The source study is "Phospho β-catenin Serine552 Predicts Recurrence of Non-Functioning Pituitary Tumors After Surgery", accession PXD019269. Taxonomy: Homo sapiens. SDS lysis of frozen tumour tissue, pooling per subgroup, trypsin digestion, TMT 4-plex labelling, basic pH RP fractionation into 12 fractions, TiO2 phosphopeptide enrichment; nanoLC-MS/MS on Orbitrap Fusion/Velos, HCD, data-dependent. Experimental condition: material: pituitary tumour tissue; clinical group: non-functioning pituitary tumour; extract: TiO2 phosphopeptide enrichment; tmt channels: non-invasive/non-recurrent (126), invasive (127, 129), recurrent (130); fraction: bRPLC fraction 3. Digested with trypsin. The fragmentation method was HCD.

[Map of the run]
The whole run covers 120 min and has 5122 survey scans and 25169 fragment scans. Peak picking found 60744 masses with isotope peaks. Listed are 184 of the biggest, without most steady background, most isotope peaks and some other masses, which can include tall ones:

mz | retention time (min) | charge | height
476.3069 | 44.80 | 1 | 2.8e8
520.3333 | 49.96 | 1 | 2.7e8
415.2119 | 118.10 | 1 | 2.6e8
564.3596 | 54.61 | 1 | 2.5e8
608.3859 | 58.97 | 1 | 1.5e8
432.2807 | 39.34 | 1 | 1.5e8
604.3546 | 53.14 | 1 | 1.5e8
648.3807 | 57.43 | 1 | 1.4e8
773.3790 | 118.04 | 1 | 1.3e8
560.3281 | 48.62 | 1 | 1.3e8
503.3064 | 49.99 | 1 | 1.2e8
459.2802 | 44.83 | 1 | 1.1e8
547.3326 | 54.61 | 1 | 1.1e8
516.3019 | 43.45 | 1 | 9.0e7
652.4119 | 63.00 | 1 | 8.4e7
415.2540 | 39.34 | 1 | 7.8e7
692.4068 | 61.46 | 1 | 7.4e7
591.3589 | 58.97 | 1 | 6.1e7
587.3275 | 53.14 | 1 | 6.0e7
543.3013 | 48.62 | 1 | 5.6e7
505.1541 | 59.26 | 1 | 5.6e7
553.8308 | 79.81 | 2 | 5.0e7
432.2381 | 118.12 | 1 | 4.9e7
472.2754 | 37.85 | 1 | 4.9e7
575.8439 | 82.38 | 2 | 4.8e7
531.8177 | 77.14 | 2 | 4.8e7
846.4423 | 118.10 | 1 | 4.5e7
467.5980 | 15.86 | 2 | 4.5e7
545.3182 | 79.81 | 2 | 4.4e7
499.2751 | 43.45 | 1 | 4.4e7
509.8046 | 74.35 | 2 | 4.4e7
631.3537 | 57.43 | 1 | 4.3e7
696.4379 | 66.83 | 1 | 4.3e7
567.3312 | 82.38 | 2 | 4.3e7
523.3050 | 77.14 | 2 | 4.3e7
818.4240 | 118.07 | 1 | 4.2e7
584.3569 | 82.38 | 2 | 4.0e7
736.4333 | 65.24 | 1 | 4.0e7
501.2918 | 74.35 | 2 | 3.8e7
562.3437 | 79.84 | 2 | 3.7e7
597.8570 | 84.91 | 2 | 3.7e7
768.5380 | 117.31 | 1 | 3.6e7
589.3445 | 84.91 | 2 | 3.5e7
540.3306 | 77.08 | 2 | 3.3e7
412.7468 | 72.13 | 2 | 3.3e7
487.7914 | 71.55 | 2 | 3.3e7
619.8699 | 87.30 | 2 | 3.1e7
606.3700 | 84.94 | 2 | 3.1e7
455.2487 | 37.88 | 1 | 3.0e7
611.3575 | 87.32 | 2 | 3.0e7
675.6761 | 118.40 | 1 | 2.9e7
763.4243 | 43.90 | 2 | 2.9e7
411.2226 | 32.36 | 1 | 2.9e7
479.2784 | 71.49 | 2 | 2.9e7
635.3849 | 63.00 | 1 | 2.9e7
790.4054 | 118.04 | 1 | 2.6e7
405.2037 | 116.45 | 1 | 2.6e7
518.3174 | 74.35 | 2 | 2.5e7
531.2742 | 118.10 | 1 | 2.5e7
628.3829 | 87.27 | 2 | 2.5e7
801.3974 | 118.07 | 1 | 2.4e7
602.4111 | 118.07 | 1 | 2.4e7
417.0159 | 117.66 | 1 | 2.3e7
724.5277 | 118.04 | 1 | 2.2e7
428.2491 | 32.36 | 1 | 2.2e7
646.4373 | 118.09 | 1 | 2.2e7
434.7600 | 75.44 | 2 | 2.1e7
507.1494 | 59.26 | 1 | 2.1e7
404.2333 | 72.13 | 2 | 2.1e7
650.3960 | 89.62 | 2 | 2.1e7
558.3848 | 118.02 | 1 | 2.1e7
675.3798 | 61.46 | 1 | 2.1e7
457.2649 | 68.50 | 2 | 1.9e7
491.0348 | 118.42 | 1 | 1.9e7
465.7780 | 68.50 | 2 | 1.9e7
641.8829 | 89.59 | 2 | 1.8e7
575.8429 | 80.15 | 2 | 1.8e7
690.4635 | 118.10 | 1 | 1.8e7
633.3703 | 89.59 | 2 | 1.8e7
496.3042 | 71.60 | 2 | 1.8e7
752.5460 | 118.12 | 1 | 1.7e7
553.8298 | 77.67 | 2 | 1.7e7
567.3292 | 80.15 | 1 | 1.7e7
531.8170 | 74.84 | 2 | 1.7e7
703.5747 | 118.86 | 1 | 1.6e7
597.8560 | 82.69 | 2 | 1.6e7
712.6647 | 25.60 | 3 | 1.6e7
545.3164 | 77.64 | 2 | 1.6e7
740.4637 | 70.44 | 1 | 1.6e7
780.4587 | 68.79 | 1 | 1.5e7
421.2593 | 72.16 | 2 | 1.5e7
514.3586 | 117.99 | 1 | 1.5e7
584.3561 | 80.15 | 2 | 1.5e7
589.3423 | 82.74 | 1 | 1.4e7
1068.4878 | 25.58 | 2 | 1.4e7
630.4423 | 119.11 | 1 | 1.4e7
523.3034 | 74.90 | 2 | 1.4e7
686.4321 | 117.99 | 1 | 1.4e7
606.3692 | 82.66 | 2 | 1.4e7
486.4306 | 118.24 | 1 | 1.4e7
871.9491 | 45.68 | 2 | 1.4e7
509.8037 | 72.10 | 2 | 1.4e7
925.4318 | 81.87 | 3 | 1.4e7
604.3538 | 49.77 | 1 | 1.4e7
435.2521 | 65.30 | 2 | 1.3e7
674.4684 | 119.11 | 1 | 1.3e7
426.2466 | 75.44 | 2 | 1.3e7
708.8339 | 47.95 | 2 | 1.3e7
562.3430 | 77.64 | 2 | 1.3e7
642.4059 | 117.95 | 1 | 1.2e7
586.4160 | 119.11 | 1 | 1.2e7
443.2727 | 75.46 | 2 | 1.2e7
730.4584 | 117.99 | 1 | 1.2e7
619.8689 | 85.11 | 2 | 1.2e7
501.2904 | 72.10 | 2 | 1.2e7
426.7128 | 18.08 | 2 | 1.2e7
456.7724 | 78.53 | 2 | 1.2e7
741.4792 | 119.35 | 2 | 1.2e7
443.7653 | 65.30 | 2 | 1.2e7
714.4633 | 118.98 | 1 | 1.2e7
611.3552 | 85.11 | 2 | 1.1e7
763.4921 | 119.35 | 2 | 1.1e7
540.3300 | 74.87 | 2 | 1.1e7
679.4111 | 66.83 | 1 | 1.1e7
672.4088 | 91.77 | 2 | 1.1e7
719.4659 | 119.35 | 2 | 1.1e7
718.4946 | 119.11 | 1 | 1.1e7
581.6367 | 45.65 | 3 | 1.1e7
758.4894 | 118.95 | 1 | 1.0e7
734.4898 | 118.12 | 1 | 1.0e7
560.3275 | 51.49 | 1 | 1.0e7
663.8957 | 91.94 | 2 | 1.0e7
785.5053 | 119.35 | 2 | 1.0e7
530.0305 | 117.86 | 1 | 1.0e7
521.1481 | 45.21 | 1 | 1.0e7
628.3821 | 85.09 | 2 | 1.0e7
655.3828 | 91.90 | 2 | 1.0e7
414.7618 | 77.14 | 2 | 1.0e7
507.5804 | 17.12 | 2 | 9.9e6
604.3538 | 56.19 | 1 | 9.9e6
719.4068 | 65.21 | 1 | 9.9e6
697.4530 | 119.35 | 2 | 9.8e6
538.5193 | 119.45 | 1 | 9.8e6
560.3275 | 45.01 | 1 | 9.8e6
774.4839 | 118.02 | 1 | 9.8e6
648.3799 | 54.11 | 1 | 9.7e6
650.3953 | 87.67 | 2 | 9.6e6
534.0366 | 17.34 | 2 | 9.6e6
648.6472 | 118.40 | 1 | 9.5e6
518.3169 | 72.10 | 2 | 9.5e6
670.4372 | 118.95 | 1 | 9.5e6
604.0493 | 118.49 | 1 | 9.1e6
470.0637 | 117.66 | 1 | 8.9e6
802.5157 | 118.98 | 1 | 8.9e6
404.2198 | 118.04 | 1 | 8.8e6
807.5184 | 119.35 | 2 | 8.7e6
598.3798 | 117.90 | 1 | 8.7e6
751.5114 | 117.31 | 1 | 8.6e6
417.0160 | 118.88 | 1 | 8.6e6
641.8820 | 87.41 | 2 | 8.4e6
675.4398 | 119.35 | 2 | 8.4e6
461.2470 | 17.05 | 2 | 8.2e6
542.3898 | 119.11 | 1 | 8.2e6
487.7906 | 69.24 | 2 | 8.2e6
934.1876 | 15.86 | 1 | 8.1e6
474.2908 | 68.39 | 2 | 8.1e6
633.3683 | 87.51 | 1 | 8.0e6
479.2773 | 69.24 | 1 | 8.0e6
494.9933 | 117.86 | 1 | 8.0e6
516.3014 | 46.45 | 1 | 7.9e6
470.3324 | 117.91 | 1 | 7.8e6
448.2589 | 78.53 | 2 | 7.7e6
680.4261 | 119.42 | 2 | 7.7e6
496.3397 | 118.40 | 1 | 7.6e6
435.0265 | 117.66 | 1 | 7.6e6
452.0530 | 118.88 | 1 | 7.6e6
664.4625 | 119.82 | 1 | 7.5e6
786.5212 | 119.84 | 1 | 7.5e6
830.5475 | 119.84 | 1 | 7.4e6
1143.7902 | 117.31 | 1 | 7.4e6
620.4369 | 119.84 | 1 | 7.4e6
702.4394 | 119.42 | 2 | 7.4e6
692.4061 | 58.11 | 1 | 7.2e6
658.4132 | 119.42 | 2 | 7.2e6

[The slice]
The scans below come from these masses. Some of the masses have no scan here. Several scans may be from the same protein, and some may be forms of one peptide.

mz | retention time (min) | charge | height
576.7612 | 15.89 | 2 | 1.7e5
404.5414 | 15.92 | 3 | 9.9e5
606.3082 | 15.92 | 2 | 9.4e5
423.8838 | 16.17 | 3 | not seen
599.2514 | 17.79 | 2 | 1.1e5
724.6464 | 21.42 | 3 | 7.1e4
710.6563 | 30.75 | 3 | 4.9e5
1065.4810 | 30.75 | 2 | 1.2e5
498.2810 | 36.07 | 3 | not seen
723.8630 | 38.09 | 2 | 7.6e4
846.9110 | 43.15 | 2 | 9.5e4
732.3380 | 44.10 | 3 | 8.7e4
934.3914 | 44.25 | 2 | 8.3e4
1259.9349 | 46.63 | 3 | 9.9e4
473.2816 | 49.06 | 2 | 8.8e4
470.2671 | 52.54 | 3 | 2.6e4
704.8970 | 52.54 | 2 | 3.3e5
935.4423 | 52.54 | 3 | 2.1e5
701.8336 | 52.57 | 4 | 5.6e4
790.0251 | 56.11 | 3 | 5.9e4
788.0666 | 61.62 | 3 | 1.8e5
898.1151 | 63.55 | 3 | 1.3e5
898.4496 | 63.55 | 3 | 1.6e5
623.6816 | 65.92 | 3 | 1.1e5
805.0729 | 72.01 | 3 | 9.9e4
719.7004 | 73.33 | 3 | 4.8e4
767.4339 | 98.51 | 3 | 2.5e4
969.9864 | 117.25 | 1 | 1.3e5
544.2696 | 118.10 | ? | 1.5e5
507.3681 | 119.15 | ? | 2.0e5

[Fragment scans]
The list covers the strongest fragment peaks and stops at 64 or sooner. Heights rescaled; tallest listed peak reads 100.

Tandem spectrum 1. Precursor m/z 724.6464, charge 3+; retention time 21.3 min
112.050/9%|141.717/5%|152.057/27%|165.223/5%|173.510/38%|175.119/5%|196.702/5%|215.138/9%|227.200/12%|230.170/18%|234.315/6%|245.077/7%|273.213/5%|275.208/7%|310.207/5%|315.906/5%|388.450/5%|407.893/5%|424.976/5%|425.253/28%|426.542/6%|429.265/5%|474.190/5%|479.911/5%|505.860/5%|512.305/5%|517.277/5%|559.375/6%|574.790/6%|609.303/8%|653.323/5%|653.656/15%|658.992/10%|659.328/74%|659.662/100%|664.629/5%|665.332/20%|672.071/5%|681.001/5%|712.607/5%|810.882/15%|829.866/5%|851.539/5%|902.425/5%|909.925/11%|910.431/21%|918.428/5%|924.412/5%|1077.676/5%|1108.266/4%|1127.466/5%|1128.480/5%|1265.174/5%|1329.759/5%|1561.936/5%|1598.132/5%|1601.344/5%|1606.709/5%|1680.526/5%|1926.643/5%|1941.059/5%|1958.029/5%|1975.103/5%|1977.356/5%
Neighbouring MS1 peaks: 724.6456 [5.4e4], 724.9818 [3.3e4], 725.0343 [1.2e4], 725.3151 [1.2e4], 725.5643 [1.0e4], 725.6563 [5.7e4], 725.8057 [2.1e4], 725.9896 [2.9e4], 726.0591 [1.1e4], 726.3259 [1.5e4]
Annotated peaks: 175.119 [y(1) +R], 310.207 [y(3)++ +SK[TMT6plex]], 425.253 [y(5)++ +TE], 429.265 [b(2) +[TMT6plex]-AQ], 517.277 [y(7)-H3PO4++], 574.790 [y(8)-H3PO4++], 512.305 [b(3)-H2O], 273.213 [a(1)], 230.170 [tag ion]
Assignment: [TMT6plex]-AQTNDS[Phospho]DS[Phospho]DTESK[TMT6plex]R
Confidence: weak
Runners-up: [TMT6plex]-AQT[Phospho]NDSDS[Phospho]DTESK[TMT6plex]R (very weak)

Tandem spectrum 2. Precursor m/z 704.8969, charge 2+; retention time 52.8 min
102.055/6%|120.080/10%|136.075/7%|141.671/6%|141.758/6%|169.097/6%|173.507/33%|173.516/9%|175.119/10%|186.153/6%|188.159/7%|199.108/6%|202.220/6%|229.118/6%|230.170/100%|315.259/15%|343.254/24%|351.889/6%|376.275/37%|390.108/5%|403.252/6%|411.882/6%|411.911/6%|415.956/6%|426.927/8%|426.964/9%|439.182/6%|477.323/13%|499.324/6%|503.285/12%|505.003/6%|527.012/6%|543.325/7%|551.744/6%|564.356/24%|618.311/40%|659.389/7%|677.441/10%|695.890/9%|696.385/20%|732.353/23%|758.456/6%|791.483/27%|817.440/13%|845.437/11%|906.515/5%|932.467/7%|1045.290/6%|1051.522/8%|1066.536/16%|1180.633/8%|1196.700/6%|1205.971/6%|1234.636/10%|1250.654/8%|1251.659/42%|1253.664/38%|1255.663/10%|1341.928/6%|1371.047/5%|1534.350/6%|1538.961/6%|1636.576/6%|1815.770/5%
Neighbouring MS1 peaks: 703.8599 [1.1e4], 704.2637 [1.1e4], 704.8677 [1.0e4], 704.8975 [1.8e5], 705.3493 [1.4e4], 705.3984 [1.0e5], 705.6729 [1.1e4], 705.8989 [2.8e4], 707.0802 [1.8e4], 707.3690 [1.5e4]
Annotated peaks: 376.275 [y(1) +K[TMT6plex]], 477.323 [y(2) +T], 564.356 [y(3) +S], 677.441 [y(4) +L], 791.483 [y(5) +N], 906.515 [y(6) +D], 1066.536 [y(7) +C[Carbamidomethyl]], 343.254 [b(1) +[TMT6plex]-L], 503.285 [b(2) +C[Carbamidomethyl]], 618.311 [b(3) +D], 732.353 [b(4) +N], 845.437 [b(5) +L], 932.467 [b(6) +S], 315.259 [a(1)], 817.440 [a(5)], 695.890 [precursor-H2O++], 696.385 [precursor-NH3++], 390.108 [int(C[Carbamidomethyl]DN)], 230.170 [tag ion]
Assignment: [TMT6plex]-LC[Carbamidomethyl]DNLSTK[TMT6plex]
Confidence: very strong

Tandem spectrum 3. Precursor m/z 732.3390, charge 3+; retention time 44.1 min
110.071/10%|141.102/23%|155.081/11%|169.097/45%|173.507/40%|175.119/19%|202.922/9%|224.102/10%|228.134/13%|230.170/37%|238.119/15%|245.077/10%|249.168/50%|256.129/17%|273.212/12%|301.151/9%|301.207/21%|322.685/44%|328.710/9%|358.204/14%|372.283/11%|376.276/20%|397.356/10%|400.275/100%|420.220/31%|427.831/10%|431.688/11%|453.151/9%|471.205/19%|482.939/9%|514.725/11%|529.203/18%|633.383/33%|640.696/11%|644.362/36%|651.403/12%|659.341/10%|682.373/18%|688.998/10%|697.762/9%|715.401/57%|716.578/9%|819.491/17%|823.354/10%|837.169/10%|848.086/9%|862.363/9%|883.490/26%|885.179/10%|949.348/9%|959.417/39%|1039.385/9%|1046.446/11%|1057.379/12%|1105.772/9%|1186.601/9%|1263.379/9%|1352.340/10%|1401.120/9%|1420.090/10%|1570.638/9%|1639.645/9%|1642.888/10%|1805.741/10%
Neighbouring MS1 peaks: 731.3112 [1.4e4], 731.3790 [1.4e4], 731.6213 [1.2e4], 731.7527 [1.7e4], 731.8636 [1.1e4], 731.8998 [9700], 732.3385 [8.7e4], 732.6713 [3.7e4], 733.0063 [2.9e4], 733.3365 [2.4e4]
Annotated peaks: 175.119 [y(1) +R], 420.220 [y(4) +SSA], 529.203 [y(10)++], 301.207 [b(1) +[TMT6plex]-A], 400.275 [b(2) +V], 644.362 [b(4) +PM[Oxidation]], 715.401 [b(5) +A], 883.490 [b(7) +PA], 862.363 [y(9)-H3PO4], 431.688 [y(9)-H3PO4++], 959.417 [y(10)-H3PO4], 1039.385 [y(10)-H2O], 1046.446 [y(11)-H3PO4], 651.403 [b(5)-CH4SO], 819.491 [b(7)-CH4SO], 273.212 [a(1)], 372.283 [a(2)], 238.119 [int(PAS-H2O)], 256.129 [int(PAS)], 230.170 [tag ion]
Assignment: [TMT6plex]-AVPM[Oxidation]APAPASPGSS[Phospho]NDSSAR
Confidence: weak
Runners-up: [TMT6plex]-AVPM[Oxidation]APAPASPGS[Phospho]SNDSSAR (weak)

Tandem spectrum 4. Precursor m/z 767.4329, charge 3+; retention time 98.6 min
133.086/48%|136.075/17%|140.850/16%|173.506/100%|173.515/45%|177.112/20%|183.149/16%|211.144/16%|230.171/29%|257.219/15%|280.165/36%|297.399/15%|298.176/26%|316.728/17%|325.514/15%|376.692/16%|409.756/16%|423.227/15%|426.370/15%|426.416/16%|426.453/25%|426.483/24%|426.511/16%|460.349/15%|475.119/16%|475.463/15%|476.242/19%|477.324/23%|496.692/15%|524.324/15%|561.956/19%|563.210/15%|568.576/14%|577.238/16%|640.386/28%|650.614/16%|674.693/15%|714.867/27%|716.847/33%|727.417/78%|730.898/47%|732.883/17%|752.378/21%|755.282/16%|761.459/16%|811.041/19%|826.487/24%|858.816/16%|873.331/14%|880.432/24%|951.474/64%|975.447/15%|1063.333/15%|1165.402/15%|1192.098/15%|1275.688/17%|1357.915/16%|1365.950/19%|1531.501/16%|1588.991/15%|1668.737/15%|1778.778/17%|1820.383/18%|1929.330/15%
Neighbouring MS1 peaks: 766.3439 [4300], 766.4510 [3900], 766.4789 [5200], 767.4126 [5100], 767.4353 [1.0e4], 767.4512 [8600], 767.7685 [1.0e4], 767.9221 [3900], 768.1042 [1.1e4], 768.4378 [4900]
Annotated peaks: 477.324 [y(2) +TK[TMT6plex]], 640.386 [y(3) +Y], 727.417 [y(4) +S], 826.487 [y(5) +V], 752.378 [b(5)], 880.432 [b(6) +Q], 951.474 [b(7) +A], 136.075 [imm. Y], 230.171 [tag ion]
Assignment: [TMT6plex]-STNYGQAPLSLLVSYTK[TMT6plex]
Confidence: strong

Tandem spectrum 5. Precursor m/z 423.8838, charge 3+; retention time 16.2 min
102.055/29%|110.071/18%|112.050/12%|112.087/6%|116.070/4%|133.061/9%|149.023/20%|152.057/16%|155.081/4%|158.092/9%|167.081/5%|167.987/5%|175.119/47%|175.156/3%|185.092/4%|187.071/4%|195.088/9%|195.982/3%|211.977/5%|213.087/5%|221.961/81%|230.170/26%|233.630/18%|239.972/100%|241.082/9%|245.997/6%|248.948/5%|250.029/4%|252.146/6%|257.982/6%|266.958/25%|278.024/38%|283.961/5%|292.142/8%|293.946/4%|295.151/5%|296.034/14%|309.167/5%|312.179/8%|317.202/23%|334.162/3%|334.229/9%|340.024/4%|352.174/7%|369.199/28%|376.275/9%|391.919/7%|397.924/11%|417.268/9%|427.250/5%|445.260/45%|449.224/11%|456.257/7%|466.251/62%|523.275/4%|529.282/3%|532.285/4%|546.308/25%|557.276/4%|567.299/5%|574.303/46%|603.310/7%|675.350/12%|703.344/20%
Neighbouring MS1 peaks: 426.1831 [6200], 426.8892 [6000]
Annotated peaks: 175.119 [y(1) +R], 312.179 [y(2) +H], 369.199 [y(3) +G], 466.251 [y(4) +P], 233.630 [y(4)++], 567.299 [y(5) +T], 317.202 [b(1) +[TMT6plex]-S], 445.260 [b(2) +Q], 574.303 [b(3) +E], 703.344 [b(4) +E], 158.092 [y(1)-NH3], 295.151 [y(2)-NH3], 352.174 [y(3)-NH3], 449.224 [y(4)-NH3], 427.250 [b(2)-H2O], 557.276 [b(3)-NH3], 417.268 [a(2)], 546.308 [a(3)], 675.350 [a(4)], 155.081 [int(PG)], 195.088 [int(GH)], 292.142 [int(PGH)], 102.055 [imm. E], 110.071 [imm. H], 112.087 [imm. R-NH3], 230.170 [tag ion]
Assignment: [TMT6plex]-SQEETPGHR
Confidence: very strong

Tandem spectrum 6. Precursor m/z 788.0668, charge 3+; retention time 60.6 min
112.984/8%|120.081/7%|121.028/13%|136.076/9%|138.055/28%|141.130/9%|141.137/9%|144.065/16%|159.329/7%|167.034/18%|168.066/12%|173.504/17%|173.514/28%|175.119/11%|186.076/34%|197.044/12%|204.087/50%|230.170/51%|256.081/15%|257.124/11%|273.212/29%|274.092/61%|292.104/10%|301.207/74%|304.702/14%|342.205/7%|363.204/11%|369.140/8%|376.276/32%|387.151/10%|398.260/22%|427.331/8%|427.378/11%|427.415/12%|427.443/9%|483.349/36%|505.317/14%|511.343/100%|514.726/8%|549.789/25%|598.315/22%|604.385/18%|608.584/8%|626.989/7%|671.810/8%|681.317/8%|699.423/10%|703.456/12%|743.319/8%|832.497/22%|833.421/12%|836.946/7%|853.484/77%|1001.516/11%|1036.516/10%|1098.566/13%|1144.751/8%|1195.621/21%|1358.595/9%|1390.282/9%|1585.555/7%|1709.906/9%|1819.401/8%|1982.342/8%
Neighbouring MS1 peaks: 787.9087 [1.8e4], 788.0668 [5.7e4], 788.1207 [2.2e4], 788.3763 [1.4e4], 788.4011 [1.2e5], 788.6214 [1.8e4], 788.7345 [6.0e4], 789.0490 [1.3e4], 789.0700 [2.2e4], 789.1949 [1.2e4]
Annotated peaks: 175.119 [y(1) +R], 833.421 [y(7)], 1001.516 [y(9) +PA], 1098.566 [y(10) +P], 549.789 [y(10)++], 1195.621 [y(11) +P], 598.315 [y(11)++], 301.207 [b(1) +[TMT6plex]-A], 398.260 [b(2) +P], 511.343 [b(3) +L], 273.212 [a(1)], 483.349 [a(3)], 138.055 [ox HexNAc fragment], 144.065 [ox HexNAc fragment], 168.066 [ox HexNAc-2H2O], 186.076 [ox HexNAc-H2O], 204.087 [ox HexNAc], 274.092 [ox NeuAc-H2O], 292.104 [ox NeuAc], 853.484 [Y0++], 363.204 [int(PPPA)], 120.081 [imm. F], 230.170 [tag ion]
Assignment: [TMT6plex]-APLPPPAPS[Glycan:O-HexNAc1Hex1NeuAc1]QFQAR
Confidence: strong

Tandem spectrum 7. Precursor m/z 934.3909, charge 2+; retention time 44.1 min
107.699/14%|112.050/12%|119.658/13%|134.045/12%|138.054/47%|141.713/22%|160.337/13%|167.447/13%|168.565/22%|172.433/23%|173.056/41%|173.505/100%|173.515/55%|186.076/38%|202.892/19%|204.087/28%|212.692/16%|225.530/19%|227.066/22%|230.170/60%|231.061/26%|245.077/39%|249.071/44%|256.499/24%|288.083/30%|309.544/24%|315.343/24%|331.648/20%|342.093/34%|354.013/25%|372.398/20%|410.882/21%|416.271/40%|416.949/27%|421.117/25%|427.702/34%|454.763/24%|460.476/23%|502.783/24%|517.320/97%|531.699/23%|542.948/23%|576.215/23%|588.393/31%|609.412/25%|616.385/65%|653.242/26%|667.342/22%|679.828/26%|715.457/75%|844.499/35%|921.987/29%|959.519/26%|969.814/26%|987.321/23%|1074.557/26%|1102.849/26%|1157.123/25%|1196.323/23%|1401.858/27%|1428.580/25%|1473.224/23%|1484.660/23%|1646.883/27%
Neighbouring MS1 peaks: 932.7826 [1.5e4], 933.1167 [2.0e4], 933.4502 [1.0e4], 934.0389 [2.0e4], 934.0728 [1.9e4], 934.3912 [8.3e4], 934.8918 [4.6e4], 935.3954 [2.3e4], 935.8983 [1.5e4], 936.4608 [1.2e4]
Annotated peaks: 134.045 [y(1) +D], 249.071 [y(2) +D], 421.117 [y(4) +DG], 416.271 [b(2) +[TMT6plex]-SV], 517.320 [b(3) +T], 616.385 [b(4) +V], 715.457 [b(5) +V], 844.499 [b(6) +E], 959.519 [b(7) +D], 1074.557 [b(8) +D], 231.061 [y(2)-H2O], 288.083 [y(3)-H2O], 588.393 [a(4)], 230.170 [tag ion]
Assignment: [TMT6plex]-SVTVVEDDEDEDGDD
Confidence: very strong

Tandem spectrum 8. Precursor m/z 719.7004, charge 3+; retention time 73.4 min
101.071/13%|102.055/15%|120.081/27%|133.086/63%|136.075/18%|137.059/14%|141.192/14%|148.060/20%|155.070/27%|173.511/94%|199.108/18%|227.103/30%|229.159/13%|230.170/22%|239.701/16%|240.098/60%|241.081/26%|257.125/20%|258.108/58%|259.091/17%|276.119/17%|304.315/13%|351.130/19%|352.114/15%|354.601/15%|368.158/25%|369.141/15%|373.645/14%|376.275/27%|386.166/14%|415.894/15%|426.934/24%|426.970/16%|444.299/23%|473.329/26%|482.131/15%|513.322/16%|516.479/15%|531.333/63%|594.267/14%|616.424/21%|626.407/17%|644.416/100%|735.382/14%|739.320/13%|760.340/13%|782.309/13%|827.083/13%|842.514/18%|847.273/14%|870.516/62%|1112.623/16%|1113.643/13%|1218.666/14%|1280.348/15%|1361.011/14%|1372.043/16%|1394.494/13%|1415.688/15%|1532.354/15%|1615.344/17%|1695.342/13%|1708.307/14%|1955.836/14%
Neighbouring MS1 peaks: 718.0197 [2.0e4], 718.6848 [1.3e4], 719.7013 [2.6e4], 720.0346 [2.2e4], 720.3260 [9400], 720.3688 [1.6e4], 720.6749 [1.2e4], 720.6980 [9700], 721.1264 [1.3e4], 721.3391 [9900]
Annotated peaks: 148.060 [y(1) +E], 276.119 [y(2) +Q], 444.299 [b(2) +[TMT6plex]-TL], 531.333 [b(3) +S], 644.416 [b(4) +L], 870.516 [b(6) +PE], 258.108 [y(2)-H2O], 259.091 [y(2)-NH3], 386.166 [y(3)-H2O], 513.322 [b(3)-H2O], 626.407 [b(4)-H2O], 616.424 [a(4)], 842.514 [a(6)], 101.071 [imm. Q], 102.055 [imm. E], 230.170 [tag ion]
Assignment: [TMT6plex]-TLSLPELEQQQEQQQE
Confidence: strong

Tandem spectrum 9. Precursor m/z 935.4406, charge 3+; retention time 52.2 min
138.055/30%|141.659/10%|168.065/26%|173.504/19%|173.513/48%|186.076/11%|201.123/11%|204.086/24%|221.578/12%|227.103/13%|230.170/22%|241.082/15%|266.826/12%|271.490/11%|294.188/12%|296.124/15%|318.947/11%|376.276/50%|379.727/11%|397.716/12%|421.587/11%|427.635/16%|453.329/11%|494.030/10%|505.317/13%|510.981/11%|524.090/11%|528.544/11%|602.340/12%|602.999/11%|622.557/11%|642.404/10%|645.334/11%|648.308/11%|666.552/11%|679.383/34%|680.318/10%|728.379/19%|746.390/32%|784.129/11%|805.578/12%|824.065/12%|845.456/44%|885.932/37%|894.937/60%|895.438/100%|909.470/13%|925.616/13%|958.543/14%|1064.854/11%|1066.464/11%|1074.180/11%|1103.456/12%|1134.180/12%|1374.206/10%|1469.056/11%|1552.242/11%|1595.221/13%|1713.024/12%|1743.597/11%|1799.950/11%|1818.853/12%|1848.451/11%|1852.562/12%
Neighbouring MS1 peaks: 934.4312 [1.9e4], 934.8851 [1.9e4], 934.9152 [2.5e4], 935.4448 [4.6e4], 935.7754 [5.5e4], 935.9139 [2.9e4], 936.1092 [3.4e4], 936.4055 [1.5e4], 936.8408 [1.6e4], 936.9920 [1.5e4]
Annotated peaks: 376.276 [y(1) +K[TMT6plex]], 505.317 [y(2) +E], 679.383 [y(4) +SS], 909.470 [y(6) +TE], 645.334 [b(5)], 746.390 [b(6) +T], 845.456 [b(7) +V], 958.543 [b(8) +I], 728.379 [b(6)-H2O], 230.170 [tag ion]
Assignment: [TMT6plex]-AAGDTTVIENSDVS[Phospho]PETESSEK[TMT6plex]
Confidence: moderate
Runners-up: [TMT6plex]-AAGDTTVIENS[Phospho]DVSPETESSEK[TMT6plex] (very weak)

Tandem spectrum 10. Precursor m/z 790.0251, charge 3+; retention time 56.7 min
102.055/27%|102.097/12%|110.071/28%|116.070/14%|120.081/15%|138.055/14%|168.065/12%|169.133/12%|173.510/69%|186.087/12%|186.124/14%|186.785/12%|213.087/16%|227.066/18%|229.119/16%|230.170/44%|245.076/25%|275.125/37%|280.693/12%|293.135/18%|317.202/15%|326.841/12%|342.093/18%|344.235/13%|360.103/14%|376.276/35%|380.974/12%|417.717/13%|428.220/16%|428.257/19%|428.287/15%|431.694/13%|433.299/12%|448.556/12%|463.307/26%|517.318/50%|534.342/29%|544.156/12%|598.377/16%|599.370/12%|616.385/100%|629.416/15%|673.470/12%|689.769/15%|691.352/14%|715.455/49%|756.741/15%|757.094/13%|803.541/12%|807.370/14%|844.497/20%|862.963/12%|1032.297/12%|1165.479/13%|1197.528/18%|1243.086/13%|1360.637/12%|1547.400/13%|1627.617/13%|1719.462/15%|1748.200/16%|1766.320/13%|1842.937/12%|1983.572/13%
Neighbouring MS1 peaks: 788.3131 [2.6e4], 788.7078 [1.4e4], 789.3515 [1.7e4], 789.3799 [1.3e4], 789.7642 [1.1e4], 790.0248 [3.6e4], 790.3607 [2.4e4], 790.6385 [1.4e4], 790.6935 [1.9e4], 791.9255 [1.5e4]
Compared with scan 7, the neutral mass is about 500.29 Da heavier. The peaks in common include that scan's b(3), b(4), b(5) and b(6).
Annotated peaks: 293.135 [y(2) +HH], 1165.479 [y(10)], 317.202 [b(1) +[TMT6plex]-S], 517.318 [b(3) +VT], 616.385 [b(4) +V], 715.455 [b(5) +V], 844.497 [b(6) +E], 275.125 [y(2)-H2O], 598.377 [b(4)-H2O], 342.093 [int(EDD-H2O)], 360.103 [int(EDD)], 102.055 [imm. E], 110.071 [imm. H], 230.170 [tag ion]
Assignment: [TMT6plex]-SVTVVEDDEDEDGDDLLHH
Confidence: strong

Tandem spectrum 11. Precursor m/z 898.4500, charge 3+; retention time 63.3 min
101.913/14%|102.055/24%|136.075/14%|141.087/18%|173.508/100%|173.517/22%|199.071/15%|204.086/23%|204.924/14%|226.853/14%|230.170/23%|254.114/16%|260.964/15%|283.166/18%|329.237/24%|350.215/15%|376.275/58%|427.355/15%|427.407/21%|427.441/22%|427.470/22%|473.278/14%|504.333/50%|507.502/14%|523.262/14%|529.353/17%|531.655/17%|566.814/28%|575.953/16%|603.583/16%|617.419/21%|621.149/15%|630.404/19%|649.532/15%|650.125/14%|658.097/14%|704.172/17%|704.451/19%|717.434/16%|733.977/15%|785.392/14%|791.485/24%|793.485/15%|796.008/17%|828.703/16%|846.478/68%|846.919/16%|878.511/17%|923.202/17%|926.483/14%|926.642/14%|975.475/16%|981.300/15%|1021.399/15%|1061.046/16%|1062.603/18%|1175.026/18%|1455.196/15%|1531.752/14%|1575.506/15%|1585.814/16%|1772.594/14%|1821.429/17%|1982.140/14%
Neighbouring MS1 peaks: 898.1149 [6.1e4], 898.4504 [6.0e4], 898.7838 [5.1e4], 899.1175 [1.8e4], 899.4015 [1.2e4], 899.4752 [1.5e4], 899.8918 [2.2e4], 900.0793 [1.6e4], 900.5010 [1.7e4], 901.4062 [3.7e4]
Annotated peaks: 376.275 [y(1) +K[TMT6plex]], 504.333 [y(2) +Q], 617.419 [y(3) +L], 704.451 [y(4) +S], 791.485 [y(5) +S], 878.511 [y(6) +S], 1062.603 [y(8) +PS], 329.237 [b(1) +[TMT6plex]-V], 529.353 [b(3) +SI], 630.404 [b(4) +T], 717.434 [b(5) +S], 846.478 [b(6) +E], 102.055 [imm. E], 230.170 [tag ion]
Assignment: [TMT6plex]-VSITSEVESTSNS[Phospho]PSSSSLQK[TMT6plex] as its M+1 isotope
Confidence: weak
Runners-up: [TMT6plex]-VSITSEVES[Phospho]TSNSPSSSSLQK[TMT6plex] as its M+1 isotope (very weak); [TMT6plex]-VSITSEVESTS[Phospho]NSPSSSSLQK[TMT6plex] as its M+1 isotope (very weak); [TMT6plex]-VSITSEVEST[Phospho]SNSPSSSSLQK[TMT6plex] as its M+1 isotope (very weak)

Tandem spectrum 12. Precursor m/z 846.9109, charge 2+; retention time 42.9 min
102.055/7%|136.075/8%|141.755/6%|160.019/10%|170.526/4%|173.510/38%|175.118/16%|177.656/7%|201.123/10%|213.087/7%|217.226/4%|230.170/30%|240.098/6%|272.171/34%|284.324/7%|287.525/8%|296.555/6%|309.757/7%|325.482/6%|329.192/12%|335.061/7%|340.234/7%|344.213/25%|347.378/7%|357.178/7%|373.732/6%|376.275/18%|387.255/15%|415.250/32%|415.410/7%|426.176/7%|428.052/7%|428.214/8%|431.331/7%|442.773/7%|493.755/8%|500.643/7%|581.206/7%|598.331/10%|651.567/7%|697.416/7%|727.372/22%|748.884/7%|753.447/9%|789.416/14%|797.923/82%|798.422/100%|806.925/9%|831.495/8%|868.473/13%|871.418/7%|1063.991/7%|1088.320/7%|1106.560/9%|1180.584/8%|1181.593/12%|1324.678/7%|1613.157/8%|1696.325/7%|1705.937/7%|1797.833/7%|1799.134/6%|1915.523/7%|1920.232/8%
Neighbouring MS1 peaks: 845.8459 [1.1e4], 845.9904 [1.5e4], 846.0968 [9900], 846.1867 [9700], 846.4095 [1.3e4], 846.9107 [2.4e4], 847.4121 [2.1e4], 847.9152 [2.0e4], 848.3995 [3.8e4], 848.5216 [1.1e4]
Annotated peaks: 175.118 [y(1) +R], 272.171 [y(2) +P], 344.213 [b(1) +[TMT6plex]-N], 415.250 [b(2) +A], 753.447 [b(6)], 868.473 [b(7) +D], 598.331 [y(6)-H3PO4], 727.372 [y(7)-H3PO4], 1180.584 [y(12)-H3PO4], 387.255 [a(2)], 797.923 [precursor-H3PO4++], 357.178 [int(AAVD)], 102.055 [imm. E], 230.170 [tag ion], 798.422 [precursor-H3PO4++ 13C]
Assignment: [TMT6plex]-NAPAAVDEGSIS[Phospho]PR
Confidence: moderate
Runners-up: [TMT6plex]-NAPAAVDEGS[Phospho]ISPR (very weak)

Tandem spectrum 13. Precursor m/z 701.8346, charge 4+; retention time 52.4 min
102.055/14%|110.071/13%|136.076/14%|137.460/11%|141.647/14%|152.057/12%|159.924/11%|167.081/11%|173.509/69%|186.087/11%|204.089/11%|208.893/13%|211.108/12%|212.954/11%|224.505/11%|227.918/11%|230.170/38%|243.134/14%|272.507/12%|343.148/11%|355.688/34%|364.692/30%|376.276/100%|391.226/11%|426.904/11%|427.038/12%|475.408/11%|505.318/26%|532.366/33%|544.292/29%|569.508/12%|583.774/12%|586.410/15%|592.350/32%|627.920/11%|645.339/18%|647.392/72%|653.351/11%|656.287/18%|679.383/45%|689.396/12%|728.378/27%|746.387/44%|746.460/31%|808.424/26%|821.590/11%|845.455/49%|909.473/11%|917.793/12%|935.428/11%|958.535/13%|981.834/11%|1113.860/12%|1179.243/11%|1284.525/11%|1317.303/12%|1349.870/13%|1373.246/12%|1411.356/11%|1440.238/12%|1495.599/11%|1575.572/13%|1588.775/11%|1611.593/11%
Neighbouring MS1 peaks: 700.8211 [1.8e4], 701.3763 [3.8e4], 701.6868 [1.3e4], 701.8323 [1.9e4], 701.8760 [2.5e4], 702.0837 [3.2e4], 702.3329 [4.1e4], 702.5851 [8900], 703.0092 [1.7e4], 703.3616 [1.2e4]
Annotated peaks: 376.276 [y(1) +K[TMT6plex]], 505.318 [y(2) +E], 592.350 [y(3) +S], 679.383 [y(4) +S], 808.424 [y(5) +E], 909.473 [y(6) +T], 544.292 [b(4)], 645.339 [b(5) +T], 746.387 [b(6) +T], 845.455 [b(7) +V], 958.535 [b(8) +I], 728.378 [b(6)-H2O], 102.055 [imm. E], 230.170 [tag ion]
Assignment: [TMT6plex]-AAGDTTVIENSDVS[Phospho]PETESSEK[TMT6plex]
Confidence: moderate
Runners-up: [TMT6plex]-AAGDTTVIENS[Phospho]DVSPETESSEK[TMT6plex] (very weak)

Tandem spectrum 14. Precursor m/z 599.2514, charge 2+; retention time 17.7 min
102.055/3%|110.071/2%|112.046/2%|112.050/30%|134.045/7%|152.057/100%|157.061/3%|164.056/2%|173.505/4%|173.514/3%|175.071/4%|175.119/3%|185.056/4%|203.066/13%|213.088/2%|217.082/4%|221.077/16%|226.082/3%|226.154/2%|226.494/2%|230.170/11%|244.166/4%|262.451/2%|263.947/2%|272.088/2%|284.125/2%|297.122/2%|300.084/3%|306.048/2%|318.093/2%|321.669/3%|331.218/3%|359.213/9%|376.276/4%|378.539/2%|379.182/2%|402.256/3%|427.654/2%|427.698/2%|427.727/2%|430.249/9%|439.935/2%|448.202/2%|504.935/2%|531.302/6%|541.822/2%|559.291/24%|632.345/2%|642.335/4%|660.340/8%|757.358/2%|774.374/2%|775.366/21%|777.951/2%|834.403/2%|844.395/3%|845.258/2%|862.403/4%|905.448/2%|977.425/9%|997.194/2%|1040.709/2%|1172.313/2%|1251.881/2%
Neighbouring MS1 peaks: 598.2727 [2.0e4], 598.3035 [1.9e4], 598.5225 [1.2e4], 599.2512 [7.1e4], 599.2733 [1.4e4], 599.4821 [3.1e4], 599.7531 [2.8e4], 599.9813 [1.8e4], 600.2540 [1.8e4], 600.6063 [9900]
Annotated peaks: 134.045 [y(1) +D], 221.077 [y(2) +S], 359.213 [b(1) +[TMT6plex]-E], 430.249 [b(2) +A], 559.291 [b(3) +E], 660.340 [b(4) +T], 775.366 [b(5) +D], 862.403 [b(6) +S], 977.425 [b(7) +D], 203.066 [y(2)-H2O], 318.093 [y(3)-H2O], 642.335 [b(4)-H2O], 757.358 [b(5)-H2O], 844.395 [b(6)-H2O], 331.218 [a(1)], 402.256 [a(2)], 531.302 [a(3)], 632.345 [a(4)], 834.403 [a(6)], 102.055 [imm. E], 230.170 [tag ion]
Assignment: [TMT6plex]-EAETDSDSD
Confidence: very strong

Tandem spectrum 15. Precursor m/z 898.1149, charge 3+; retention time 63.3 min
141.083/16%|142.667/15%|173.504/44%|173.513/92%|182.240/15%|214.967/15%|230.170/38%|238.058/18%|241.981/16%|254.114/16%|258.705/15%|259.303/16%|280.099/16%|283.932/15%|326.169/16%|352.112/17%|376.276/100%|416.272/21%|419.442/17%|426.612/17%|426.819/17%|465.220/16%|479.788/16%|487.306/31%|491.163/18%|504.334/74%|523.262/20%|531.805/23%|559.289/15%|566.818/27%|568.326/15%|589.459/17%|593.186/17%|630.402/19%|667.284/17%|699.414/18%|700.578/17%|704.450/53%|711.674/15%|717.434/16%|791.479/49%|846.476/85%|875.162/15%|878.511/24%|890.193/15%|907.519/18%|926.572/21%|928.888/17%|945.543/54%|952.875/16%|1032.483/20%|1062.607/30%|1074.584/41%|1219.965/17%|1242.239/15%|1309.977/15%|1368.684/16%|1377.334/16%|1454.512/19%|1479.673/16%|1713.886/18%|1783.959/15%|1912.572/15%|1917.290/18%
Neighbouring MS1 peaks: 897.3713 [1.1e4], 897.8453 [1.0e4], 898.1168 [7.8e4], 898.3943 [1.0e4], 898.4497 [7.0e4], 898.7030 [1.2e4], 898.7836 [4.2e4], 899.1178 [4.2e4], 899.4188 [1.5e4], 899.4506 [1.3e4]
Annotated peaks: 376.276 [y(1) +K[TMT6plex]], 504.334 [y(2) +Q], 704.450 [y(4) +SL], 791.479 [y(5) +S], 878.511 [y(6) +S], 1062.607 [y(8) +PS], 531.805 [y(8)++], 416.272 [b(2) +[TMT6plex]-VS], 630.402 [b(4) +IT], 717.434 [b(5) +S], 846.476 [b(6) +E], 945.543 [b(7) +V], 1074.584 [b(8) +E], 487.306 [y(2)-NH3], 699.414 [b(5)-H2O], 230.170 [tag ion]
Assignment: [TMT6plex]-VSITSEVESTSNS[Phospho]PSSSSLQK[TMT6plex]
Confidence: weak
Runners-up: [TMT6plex]-VSITSEVESTS[Phospho]NSPSSSSLQK[TMT6plex] (very weak); [TMT6plex]-VSITSEVEST[Phospho]SNSPSSSSLQK[TMT6plex] (very weak); [TMT6plex]-VSITSEVES[Phospho]TSNSPSSSSLQK[TMT6plex] (very weak)

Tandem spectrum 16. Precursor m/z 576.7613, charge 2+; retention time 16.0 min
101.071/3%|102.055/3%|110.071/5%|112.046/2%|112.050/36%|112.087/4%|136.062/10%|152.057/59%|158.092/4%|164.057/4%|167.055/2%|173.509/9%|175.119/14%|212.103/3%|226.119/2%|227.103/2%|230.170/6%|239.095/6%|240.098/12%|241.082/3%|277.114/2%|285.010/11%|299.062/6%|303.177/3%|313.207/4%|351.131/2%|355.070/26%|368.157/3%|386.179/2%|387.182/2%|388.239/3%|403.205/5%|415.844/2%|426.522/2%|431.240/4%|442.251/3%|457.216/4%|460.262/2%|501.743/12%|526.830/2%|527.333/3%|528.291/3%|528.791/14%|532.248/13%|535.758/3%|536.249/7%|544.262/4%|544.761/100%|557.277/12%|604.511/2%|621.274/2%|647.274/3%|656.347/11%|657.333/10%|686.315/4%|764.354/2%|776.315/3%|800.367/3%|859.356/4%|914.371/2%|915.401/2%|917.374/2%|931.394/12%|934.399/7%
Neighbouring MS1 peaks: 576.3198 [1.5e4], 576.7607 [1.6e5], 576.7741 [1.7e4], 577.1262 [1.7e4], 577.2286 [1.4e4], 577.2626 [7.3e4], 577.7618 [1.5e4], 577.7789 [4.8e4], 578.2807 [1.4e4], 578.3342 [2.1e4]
Annotated peaks: 175.119 [y(1) +R], 403.205 [y(3) +NN], 532.248 [y(4) +E], 647.274 [y(5) +D], 776.315 [y(6) +E], 621.274 [b(3) +[TMT6plex]-M[Oxidation]ED], 158.092 [y(1)-NH3], 386.179 [y(3)-NH3], 442.251 [b(2)-CH4SO], 557.277 [b(3)-CH4SO], 686.315 [b(4)-CH4SO], 800.367 [b(5)-CH4SO], 544.761 [precursor-CH4SO++], 102.055 [imm. E], 112.087 [imm. R-NH3], 230.170 [tag ion]
Assignment: [TMT6plex]-M[Oxidation]EDENNR
Confidence: strong

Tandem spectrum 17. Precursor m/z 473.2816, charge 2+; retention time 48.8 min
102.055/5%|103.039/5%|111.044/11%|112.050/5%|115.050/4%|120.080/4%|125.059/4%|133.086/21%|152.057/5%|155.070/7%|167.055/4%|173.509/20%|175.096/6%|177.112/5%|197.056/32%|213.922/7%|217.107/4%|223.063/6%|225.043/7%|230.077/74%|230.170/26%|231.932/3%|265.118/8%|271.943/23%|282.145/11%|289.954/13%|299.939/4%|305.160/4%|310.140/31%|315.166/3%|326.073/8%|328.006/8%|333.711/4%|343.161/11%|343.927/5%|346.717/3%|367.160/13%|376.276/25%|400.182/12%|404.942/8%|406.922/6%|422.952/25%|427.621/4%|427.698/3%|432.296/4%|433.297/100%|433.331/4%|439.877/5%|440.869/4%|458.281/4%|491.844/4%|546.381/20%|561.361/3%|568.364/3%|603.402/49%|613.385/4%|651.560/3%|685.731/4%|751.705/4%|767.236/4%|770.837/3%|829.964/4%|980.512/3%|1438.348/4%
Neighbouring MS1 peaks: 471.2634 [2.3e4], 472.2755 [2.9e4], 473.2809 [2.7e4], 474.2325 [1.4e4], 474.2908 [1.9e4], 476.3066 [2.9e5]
Annotated peaks: 376.276 [y(1) +K[TMT6plex]], 433.297 [y(2) +G], 546.381 [y(3) +L], 603.402 [y(4) +G], 343.161 [b(3) +VEN], 400.182 [b(4) +G], 315.166 [a(3)], 102.055 [imm. E], 230.170 [tag ion]
Assignment: VENGLGK[TMT6plex]
Confidence: strong

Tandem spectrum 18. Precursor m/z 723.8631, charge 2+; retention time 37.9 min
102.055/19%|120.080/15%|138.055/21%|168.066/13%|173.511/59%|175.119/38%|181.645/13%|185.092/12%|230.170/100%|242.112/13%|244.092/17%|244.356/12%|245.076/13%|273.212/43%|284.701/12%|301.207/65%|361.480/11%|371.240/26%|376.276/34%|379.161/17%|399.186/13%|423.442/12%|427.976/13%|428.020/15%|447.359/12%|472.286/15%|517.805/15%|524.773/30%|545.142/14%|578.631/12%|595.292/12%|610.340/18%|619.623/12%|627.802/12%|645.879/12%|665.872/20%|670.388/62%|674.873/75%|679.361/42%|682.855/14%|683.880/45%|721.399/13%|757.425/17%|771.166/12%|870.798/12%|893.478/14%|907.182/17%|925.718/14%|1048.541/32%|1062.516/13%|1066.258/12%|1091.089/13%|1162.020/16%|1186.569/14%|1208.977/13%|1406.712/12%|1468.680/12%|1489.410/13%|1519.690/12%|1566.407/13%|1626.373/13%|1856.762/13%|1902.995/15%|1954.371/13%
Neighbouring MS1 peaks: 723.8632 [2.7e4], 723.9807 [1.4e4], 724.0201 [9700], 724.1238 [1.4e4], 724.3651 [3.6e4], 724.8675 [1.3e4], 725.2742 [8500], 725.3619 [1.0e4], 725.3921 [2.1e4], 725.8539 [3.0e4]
Annotated peaks: 175.119 [y(1) +R], 371.240 [y(3) +PV], 472.286 [y(4) +T], 670.388 [y(6) +PT], 301.207 [b(1) +[TMT6plex]-A], 610.340 [b(4) +PPD], 1048.541 [y(10)-H3PO4], 524.773 [y(10)-H3PO4++], 679.361 [b(5)-H3PO4], 273.212 [a(1)], 674.873 [precursor-H3PO4++], 230.170 [tag ion]
Assignment: [TMT6plex]-APPDS[Phospho]PTTPVR
Confidence: very strong

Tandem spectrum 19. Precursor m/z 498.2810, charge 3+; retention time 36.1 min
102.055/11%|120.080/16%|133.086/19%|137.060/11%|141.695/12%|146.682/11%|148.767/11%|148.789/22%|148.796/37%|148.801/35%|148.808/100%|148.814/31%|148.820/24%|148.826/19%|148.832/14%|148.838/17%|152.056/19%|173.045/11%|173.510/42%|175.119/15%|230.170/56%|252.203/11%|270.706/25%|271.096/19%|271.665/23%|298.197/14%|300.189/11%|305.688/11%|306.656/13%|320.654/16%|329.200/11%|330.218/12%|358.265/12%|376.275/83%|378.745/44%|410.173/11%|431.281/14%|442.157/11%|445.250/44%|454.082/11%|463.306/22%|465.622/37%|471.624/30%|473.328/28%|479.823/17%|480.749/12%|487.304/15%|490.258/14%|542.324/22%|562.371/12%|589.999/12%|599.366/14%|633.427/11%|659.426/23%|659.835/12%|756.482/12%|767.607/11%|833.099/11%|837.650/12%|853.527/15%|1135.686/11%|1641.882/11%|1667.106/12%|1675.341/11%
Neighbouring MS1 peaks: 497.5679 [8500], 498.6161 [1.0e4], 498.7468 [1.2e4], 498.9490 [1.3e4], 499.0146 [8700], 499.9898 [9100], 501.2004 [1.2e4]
Annotated peaks: 376.275 [y(1) +K[TMT6plex]], 463.306 [y(2) +S], 562.371 [y(3) +V], 659.426 [y(4) +P], 330.218 [y(4)++], 756.482 [y(5) +P], 378.745 [y(5)++], 853.527 [y(6) +P], 320.654 [b(3)++ +[TMT6plex]-SRS[Phospho]], 358.265 [y(1)-H2O], 542.324 [b(3)-H3PO4], 271.665 [b(3)-H3PO4++], 465.622 [precursor-H3PO4+++], 230.170 [tag ion]
Assignment: [TMT6plex]-SRS[Phospho]PPPVSK[TMT6plex]
Confidence: moderate
Runners-up: [TMT6plex]-S[Phospho]RSPPPVSK[TMT6plex] (very weak)

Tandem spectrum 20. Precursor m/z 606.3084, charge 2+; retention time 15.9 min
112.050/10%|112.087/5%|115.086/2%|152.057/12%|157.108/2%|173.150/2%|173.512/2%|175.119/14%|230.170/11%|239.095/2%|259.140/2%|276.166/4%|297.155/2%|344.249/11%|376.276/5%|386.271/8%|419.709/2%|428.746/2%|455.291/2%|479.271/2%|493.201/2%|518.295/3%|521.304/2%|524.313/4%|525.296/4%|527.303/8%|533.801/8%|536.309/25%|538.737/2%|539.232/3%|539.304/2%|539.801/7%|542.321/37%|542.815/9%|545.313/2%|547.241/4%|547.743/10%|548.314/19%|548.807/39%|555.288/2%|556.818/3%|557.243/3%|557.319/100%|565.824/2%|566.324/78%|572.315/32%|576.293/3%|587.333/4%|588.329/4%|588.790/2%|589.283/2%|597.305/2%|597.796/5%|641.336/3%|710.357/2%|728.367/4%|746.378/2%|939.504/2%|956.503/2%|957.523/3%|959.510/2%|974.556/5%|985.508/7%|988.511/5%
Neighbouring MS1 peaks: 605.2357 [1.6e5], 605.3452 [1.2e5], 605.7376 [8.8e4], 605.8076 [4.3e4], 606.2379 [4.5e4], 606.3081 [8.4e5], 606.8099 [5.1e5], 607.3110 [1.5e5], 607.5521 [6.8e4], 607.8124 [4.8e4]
Annotated peaks: 175.119 [y(1) +R], 276.166 [y(2) +T], 572.315 [y(5) +PAQ], 386.271 [b(1) +[TMT6plex]-R], 157.108 [y(1)-H2O], 259.140 [y(2)-NH3], 555.288 [y(5)-NH3], 641.336 [y(6)-H3PO4], 728.367 [y(7)-H3PO4], 455.291 [b(2)-H2O], 542.321 [b(3)-H3PO4], 939.504 [b(7)-H3PO4], 557.319 [precursor-H3PO4++], 597.305 [precursor-H2O++], 597.796 [precursor-NH3++], 297.155 [int(PAQ)], 112.087 [imm. R-NH3], 230.170 [tag ion]
Assignment: [TMT6plex]-RSS[Phospho]PAQTR
Confidence: strong
Runners-up: [TMT6plex]-RS[Phospho]SPAQTR (very weak)

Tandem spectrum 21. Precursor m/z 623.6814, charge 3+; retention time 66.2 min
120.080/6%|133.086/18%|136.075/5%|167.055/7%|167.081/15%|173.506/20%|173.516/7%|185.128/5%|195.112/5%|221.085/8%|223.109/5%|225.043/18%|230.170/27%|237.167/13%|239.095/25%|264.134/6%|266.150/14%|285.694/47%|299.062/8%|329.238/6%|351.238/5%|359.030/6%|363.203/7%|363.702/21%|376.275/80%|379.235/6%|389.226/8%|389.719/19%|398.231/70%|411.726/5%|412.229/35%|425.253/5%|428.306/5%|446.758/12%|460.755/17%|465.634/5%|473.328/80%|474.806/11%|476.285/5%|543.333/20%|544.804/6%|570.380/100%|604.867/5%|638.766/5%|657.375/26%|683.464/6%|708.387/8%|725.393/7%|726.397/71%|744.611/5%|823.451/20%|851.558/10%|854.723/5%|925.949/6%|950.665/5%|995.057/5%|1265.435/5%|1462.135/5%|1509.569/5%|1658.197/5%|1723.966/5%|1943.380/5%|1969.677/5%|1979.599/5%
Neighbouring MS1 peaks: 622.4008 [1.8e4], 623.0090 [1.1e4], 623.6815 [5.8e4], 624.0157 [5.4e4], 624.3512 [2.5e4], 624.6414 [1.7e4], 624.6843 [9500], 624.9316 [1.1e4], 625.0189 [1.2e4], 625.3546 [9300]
Annotated peaks: 376.275 [y(1) +K[TMT6plex]], 473.328 [y(2) +P], 237.167 [y(2)++], 570.380 [y(3) +P], 285.694 [y(3)++], 683.464 [y(4) +L], 851.558 [y(6) +PA], 474.806 [y(7)++ +P], 329.238 [b(1) +[TMT6plex]-V], 428.306 [b(2) +V], 543.333 [b(3) +D], 657.375 [b(4) +N], 726.397 [b(5)-H3PO4], 823.451 [b(6)-H3PO4], 185.128 [int(AL)], 195.112 [int(PP)], 266.150 [int(PPA)], 363.203 [int(PPPA)], 379.235 [int(PPAL)], 476.285 [int(PPPAL)], 230.170 [tag ion]
Assignment: [TMT6plex]-VVDNS[Phospho]PPPALPPK[TMT6plex]
Confidence: very strong

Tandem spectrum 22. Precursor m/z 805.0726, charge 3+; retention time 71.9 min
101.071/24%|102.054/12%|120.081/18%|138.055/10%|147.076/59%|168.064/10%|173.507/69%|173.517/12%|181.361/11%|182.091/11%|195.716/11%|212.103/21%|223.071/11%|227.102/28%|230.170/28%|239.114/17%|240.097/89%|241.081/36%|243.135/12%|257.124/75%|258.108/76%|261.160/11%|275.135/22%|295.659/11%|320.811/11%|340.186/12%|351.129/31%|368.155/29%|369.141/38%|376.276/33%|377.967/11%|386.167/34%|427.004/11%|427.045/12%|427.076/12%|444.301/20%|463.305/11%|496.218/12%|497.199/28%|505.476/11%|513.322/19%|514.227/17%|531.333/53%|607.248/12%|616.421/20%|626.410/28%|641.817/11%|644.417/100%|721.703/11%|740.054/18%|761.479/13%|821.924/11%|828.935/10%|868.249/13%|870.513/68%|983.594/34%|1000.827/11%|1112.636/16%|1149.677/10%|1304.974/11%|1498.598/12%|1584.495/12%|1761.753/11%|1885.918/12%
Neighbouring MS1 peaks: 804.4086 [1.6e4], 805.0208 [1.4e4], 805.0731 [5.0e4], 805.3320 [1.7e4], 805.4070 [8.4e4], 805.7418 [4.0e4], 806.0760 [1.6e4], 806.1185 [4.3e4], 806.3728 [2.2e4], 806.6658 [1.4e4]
Against scan 8, this peptide measures about 256.12 Da heavier. The peaks in common include scan 8's b(2), b(3), b(4) and b(6).
Annotated peaks: 147.076 [y(1) +Q], 275.135 [y(2) +Q], 444.301 [b(2) +[TMT6plex]-TL], 531.333 [b(3) +S], 644.417 [b(4) +L], 870.513 [b(6) +PE], 983.594 [b(7) +L], 1112.636 [b(8) +E], 257.124 [y(2)-H2O], 258.108 [y(2)-NH3], 386.167 [y(3)-H2O], 514.227 [y(4)-H2O], 513.322 [b(3)-H2O], 626.410 [b(4)-H2O], 616.421 [a(4)], 340.186 [int(LPE)], 101.071 [imm. Q], 102.054 [imm. E], 230.170 [tag ion]
Assignment: [TMT6plex]-TLSLPELEQQQEQQQEQQ
Confidence: strong

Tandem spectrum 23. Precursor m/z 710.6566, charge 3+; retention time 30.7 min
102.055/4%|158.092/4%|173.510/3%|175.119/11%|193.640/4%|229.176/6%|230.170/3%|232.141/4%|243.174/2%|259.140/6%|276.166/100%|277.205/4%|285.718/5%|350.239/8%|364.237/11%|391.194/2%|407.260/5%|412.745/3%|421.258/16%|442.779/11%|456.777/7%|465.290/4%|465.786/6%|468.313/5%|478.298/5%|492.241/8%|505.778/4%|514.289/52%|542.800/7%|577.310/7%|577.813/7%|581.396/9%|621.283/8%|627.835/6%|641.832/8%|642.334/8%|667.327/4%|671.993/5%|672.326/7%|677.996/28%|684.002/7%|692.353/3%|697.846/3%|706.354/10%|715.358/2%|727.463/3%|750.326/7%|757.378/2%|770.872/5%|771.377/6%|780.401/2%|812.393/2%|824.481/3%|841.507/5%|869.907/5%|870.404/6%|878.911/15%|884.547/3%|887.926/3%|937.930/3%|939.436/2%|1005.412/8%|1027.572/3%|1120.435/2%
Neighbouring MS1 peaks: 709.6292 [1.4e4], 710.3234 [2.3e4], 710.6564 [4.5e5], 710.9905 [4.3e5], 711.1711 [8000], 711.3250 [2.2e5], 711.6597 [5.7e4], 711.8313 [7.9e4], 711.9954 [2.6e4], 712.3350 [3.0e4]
Annotated peaks: 175.119 [y(1) +R], 276.166 [y(2) +T], 391.194 [y(3) +D], 492.241 [y(4) +T], 621.283 [y(5) +E], 750.326 [y(6) +E], 193.640 [b(1)++ +[TMT6plex]-R], 243.174 [b(2)++ +V], 727.463 [b(4) +IE], 364.237 [b(4)++], 841.507 [b(5) +N], 421.258 [b(5)++], 456.777 [b(6)++ +A], 1027.572 [b(7) +D], 514.289 [b(7)++], 542.800 [b(8)++ +G], 158.092 [y(1)-NH3], 259.140 [y(2)-NH3], 1005.412 [y(9)-H3PO4], 1120.435 [y(10)-H3PO4], 468.313 [b(2)-NH3], 581.396 [b(3)-NH3], 824.481 [b(5)-NH3], 412.745 [b(5)-NH3++], 505.778 [b(7)-NH3++], 577.310 [b(9)-H3PO4++], 641.832 [b(10)-H3PO4++], 706.354 [b(11)-H3PO4++], 770.872 [b(12)-H3PO4++], 878.911 [b(14)-H3PO4++], 677.996 [precursor-H3PO4+++], 102.055 [imm. E], 230.170 [tag ion], 577.813 [b(9)-H3PO4++ 13C], 642.334 [b(10)-H3PO4++ 13C], 771.377 [b(12)-H3PO4++ 13C]
Assignment: [TMT6plex]-RVIENADGS[Phospho]EEETDTR
Confidence: very strong

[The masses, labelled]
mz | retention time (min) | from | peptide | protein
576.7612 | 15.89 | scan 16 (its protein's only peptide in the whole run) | [TMT6plex]-M[Oxidation]EDENNR | HEXIM1 (rests on one peptide)
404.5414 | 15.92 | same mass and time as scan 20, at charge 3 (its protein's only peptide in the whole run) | [TMT6plex]-RSS[Phospho]PAQTR (site uncertain) | FAF1 (or a close relative) (rests on one peptide)
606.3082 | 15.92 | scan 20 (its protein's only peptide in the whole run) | [TMT6plex]-RSS[Phospho]PAQTR (site uncertain) | FAF1 (or a close relative) (rests on one peptide)
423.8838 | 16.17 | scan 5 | [TMT6plex]-SQEETPGHR | VGF
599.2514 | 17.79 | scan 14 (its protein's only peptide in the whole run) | [TMT6plex]-EAETDSDSD | SNRNP200 (rests on one peptide)
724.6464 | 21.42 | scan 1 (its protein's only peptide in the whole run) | [TMT6plex]-AQTNDS[Phospho]DS[Phospho]DTESK[TMT6plex]R (site uncertain) | CHD2 (rests on one peptide)
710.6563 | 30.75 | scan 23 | [TMT6plex]-RVIENADGS[Phospho]EEETDTR | MYH11
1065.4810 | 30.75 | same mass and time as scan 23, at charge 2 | [TMT6plex]-RVIENADGS[Phospho]EEETDTR | MYH11
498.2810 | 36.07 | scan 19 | [TMT6plex]-SRS[Phospho]PPPVSK[TMT6plex] (site uncertain) | SRSF2
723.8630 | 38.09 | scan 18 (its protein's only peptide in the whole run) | [TMT6plex]-APPDS[Phospho]PTTPVR | TTBK1 (rests on one peptide)
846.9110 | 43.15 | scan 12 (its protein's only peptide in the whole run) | [TMT6plex]-NAPAAVDEGSIS[Phospho]PR (site uncertain) | ERCC5 (rests on one peptide)
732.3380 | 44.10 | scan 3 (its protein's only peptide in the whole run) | [TMT6plex]-AVPM[Oxidation]APAPASPGSS[Phospho]NDSSAR (site uncertain) | MAP1S (rests on one peptide)
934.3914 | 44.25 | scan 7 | [TMT6plex]-SVTVVEDDEDEDGDD | LMNA
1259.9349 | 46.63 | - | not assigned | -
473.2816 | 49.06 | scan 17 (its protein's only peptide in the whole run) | VENGLGK[TMT6plex] | BAZ1B (rests on one peptide)
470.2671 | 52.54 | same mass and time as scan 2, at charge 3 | [TMT6plex]-LC[Carbamidomethyl]DNLSTK[TMT6plex] | GC
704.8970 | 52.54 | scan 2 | [TMT6plex]-LC[Carbamidomethyl]DNLSTK[TMT6plex] | GC
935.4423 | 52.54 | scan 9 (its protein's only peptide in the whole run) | [TMT6plex]-AAGDTTVIENSDVS[Phospho]PETESSEK[TMT6plex] (site uncertain) | KTN1 (rests on one peptide)
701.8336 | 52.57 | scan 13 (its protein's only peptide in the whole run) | [TMT6plex]-AAGDTTVIENSDVS[Phospho]PETESSEK[TMT6plex] (site uncertain) | KTN1 (rests on one peptide)
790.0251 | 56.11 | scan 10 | [TMT6plex]-SVTVVEDDEDEDGDDLLHH | LMNA
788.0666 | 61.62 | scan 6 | [TMT6plex]-APLPPPAPS[Glycan:O-HexNAc1Hex1NeuAc1]QFQAR | VGF
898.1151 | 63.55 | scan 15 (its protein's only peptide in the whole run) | [TMT6plex]-VSITSEVESTSNS[Phospho]PSSSSLQK[TMT6plex] (site uncertain) | ATP7A (rests on one peptide)
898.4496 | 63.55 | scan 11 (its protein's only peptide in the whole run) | [TMT6plex]-VSITSEVESTSNS[Phospho]PSSSSLQK[TMT6plex] as its M+1 isotope (site uncertain) | ATP7A (rests on one peptide)
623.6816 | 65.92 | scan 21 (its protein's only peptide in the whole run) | [TMT6plex]-VVDNS[Phospho]PPPALPPK[TMT6plex] | RAPGEF1 (rests on one peptide)
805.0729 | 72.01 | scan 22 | [TMT6plex]-TLSLPELEQQQEQQQEQQ | APOA4
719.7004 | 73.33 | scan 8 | [TMT6plex]-TLSLPELEQQQEQQQE | APOA4
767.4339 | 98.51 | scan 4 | [TMT6plex]-STNYGQAPLSLLVSYTK[TMT6plex] | GC
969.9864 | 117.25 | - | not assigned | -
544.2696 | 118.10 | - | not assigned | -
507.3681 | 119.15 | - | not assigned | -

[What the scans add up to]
- Scans 2 and 4: 2 peptides of Vitamin D-binding protein (GC, P02774). These scans cover residues 164-180 and 285-292 of its 474 residues.
- Scans 5 and 6: 2 peptides of Neurosecretory protein VGF (VGF, O15240). These scans cover residues 221-234 and 420-428 of its 615 residues.
- Scans 7 and 10: 2 peptides of Prelamin-A/C (LMNA, P02545). These scans cover residues 546-564 of its 664 residues.
- Scans 8 and 22: 2 peptides of Apolipoprotein A-IV (APOA4, P06727). These scans cover residues 367-384 of its 396 residues.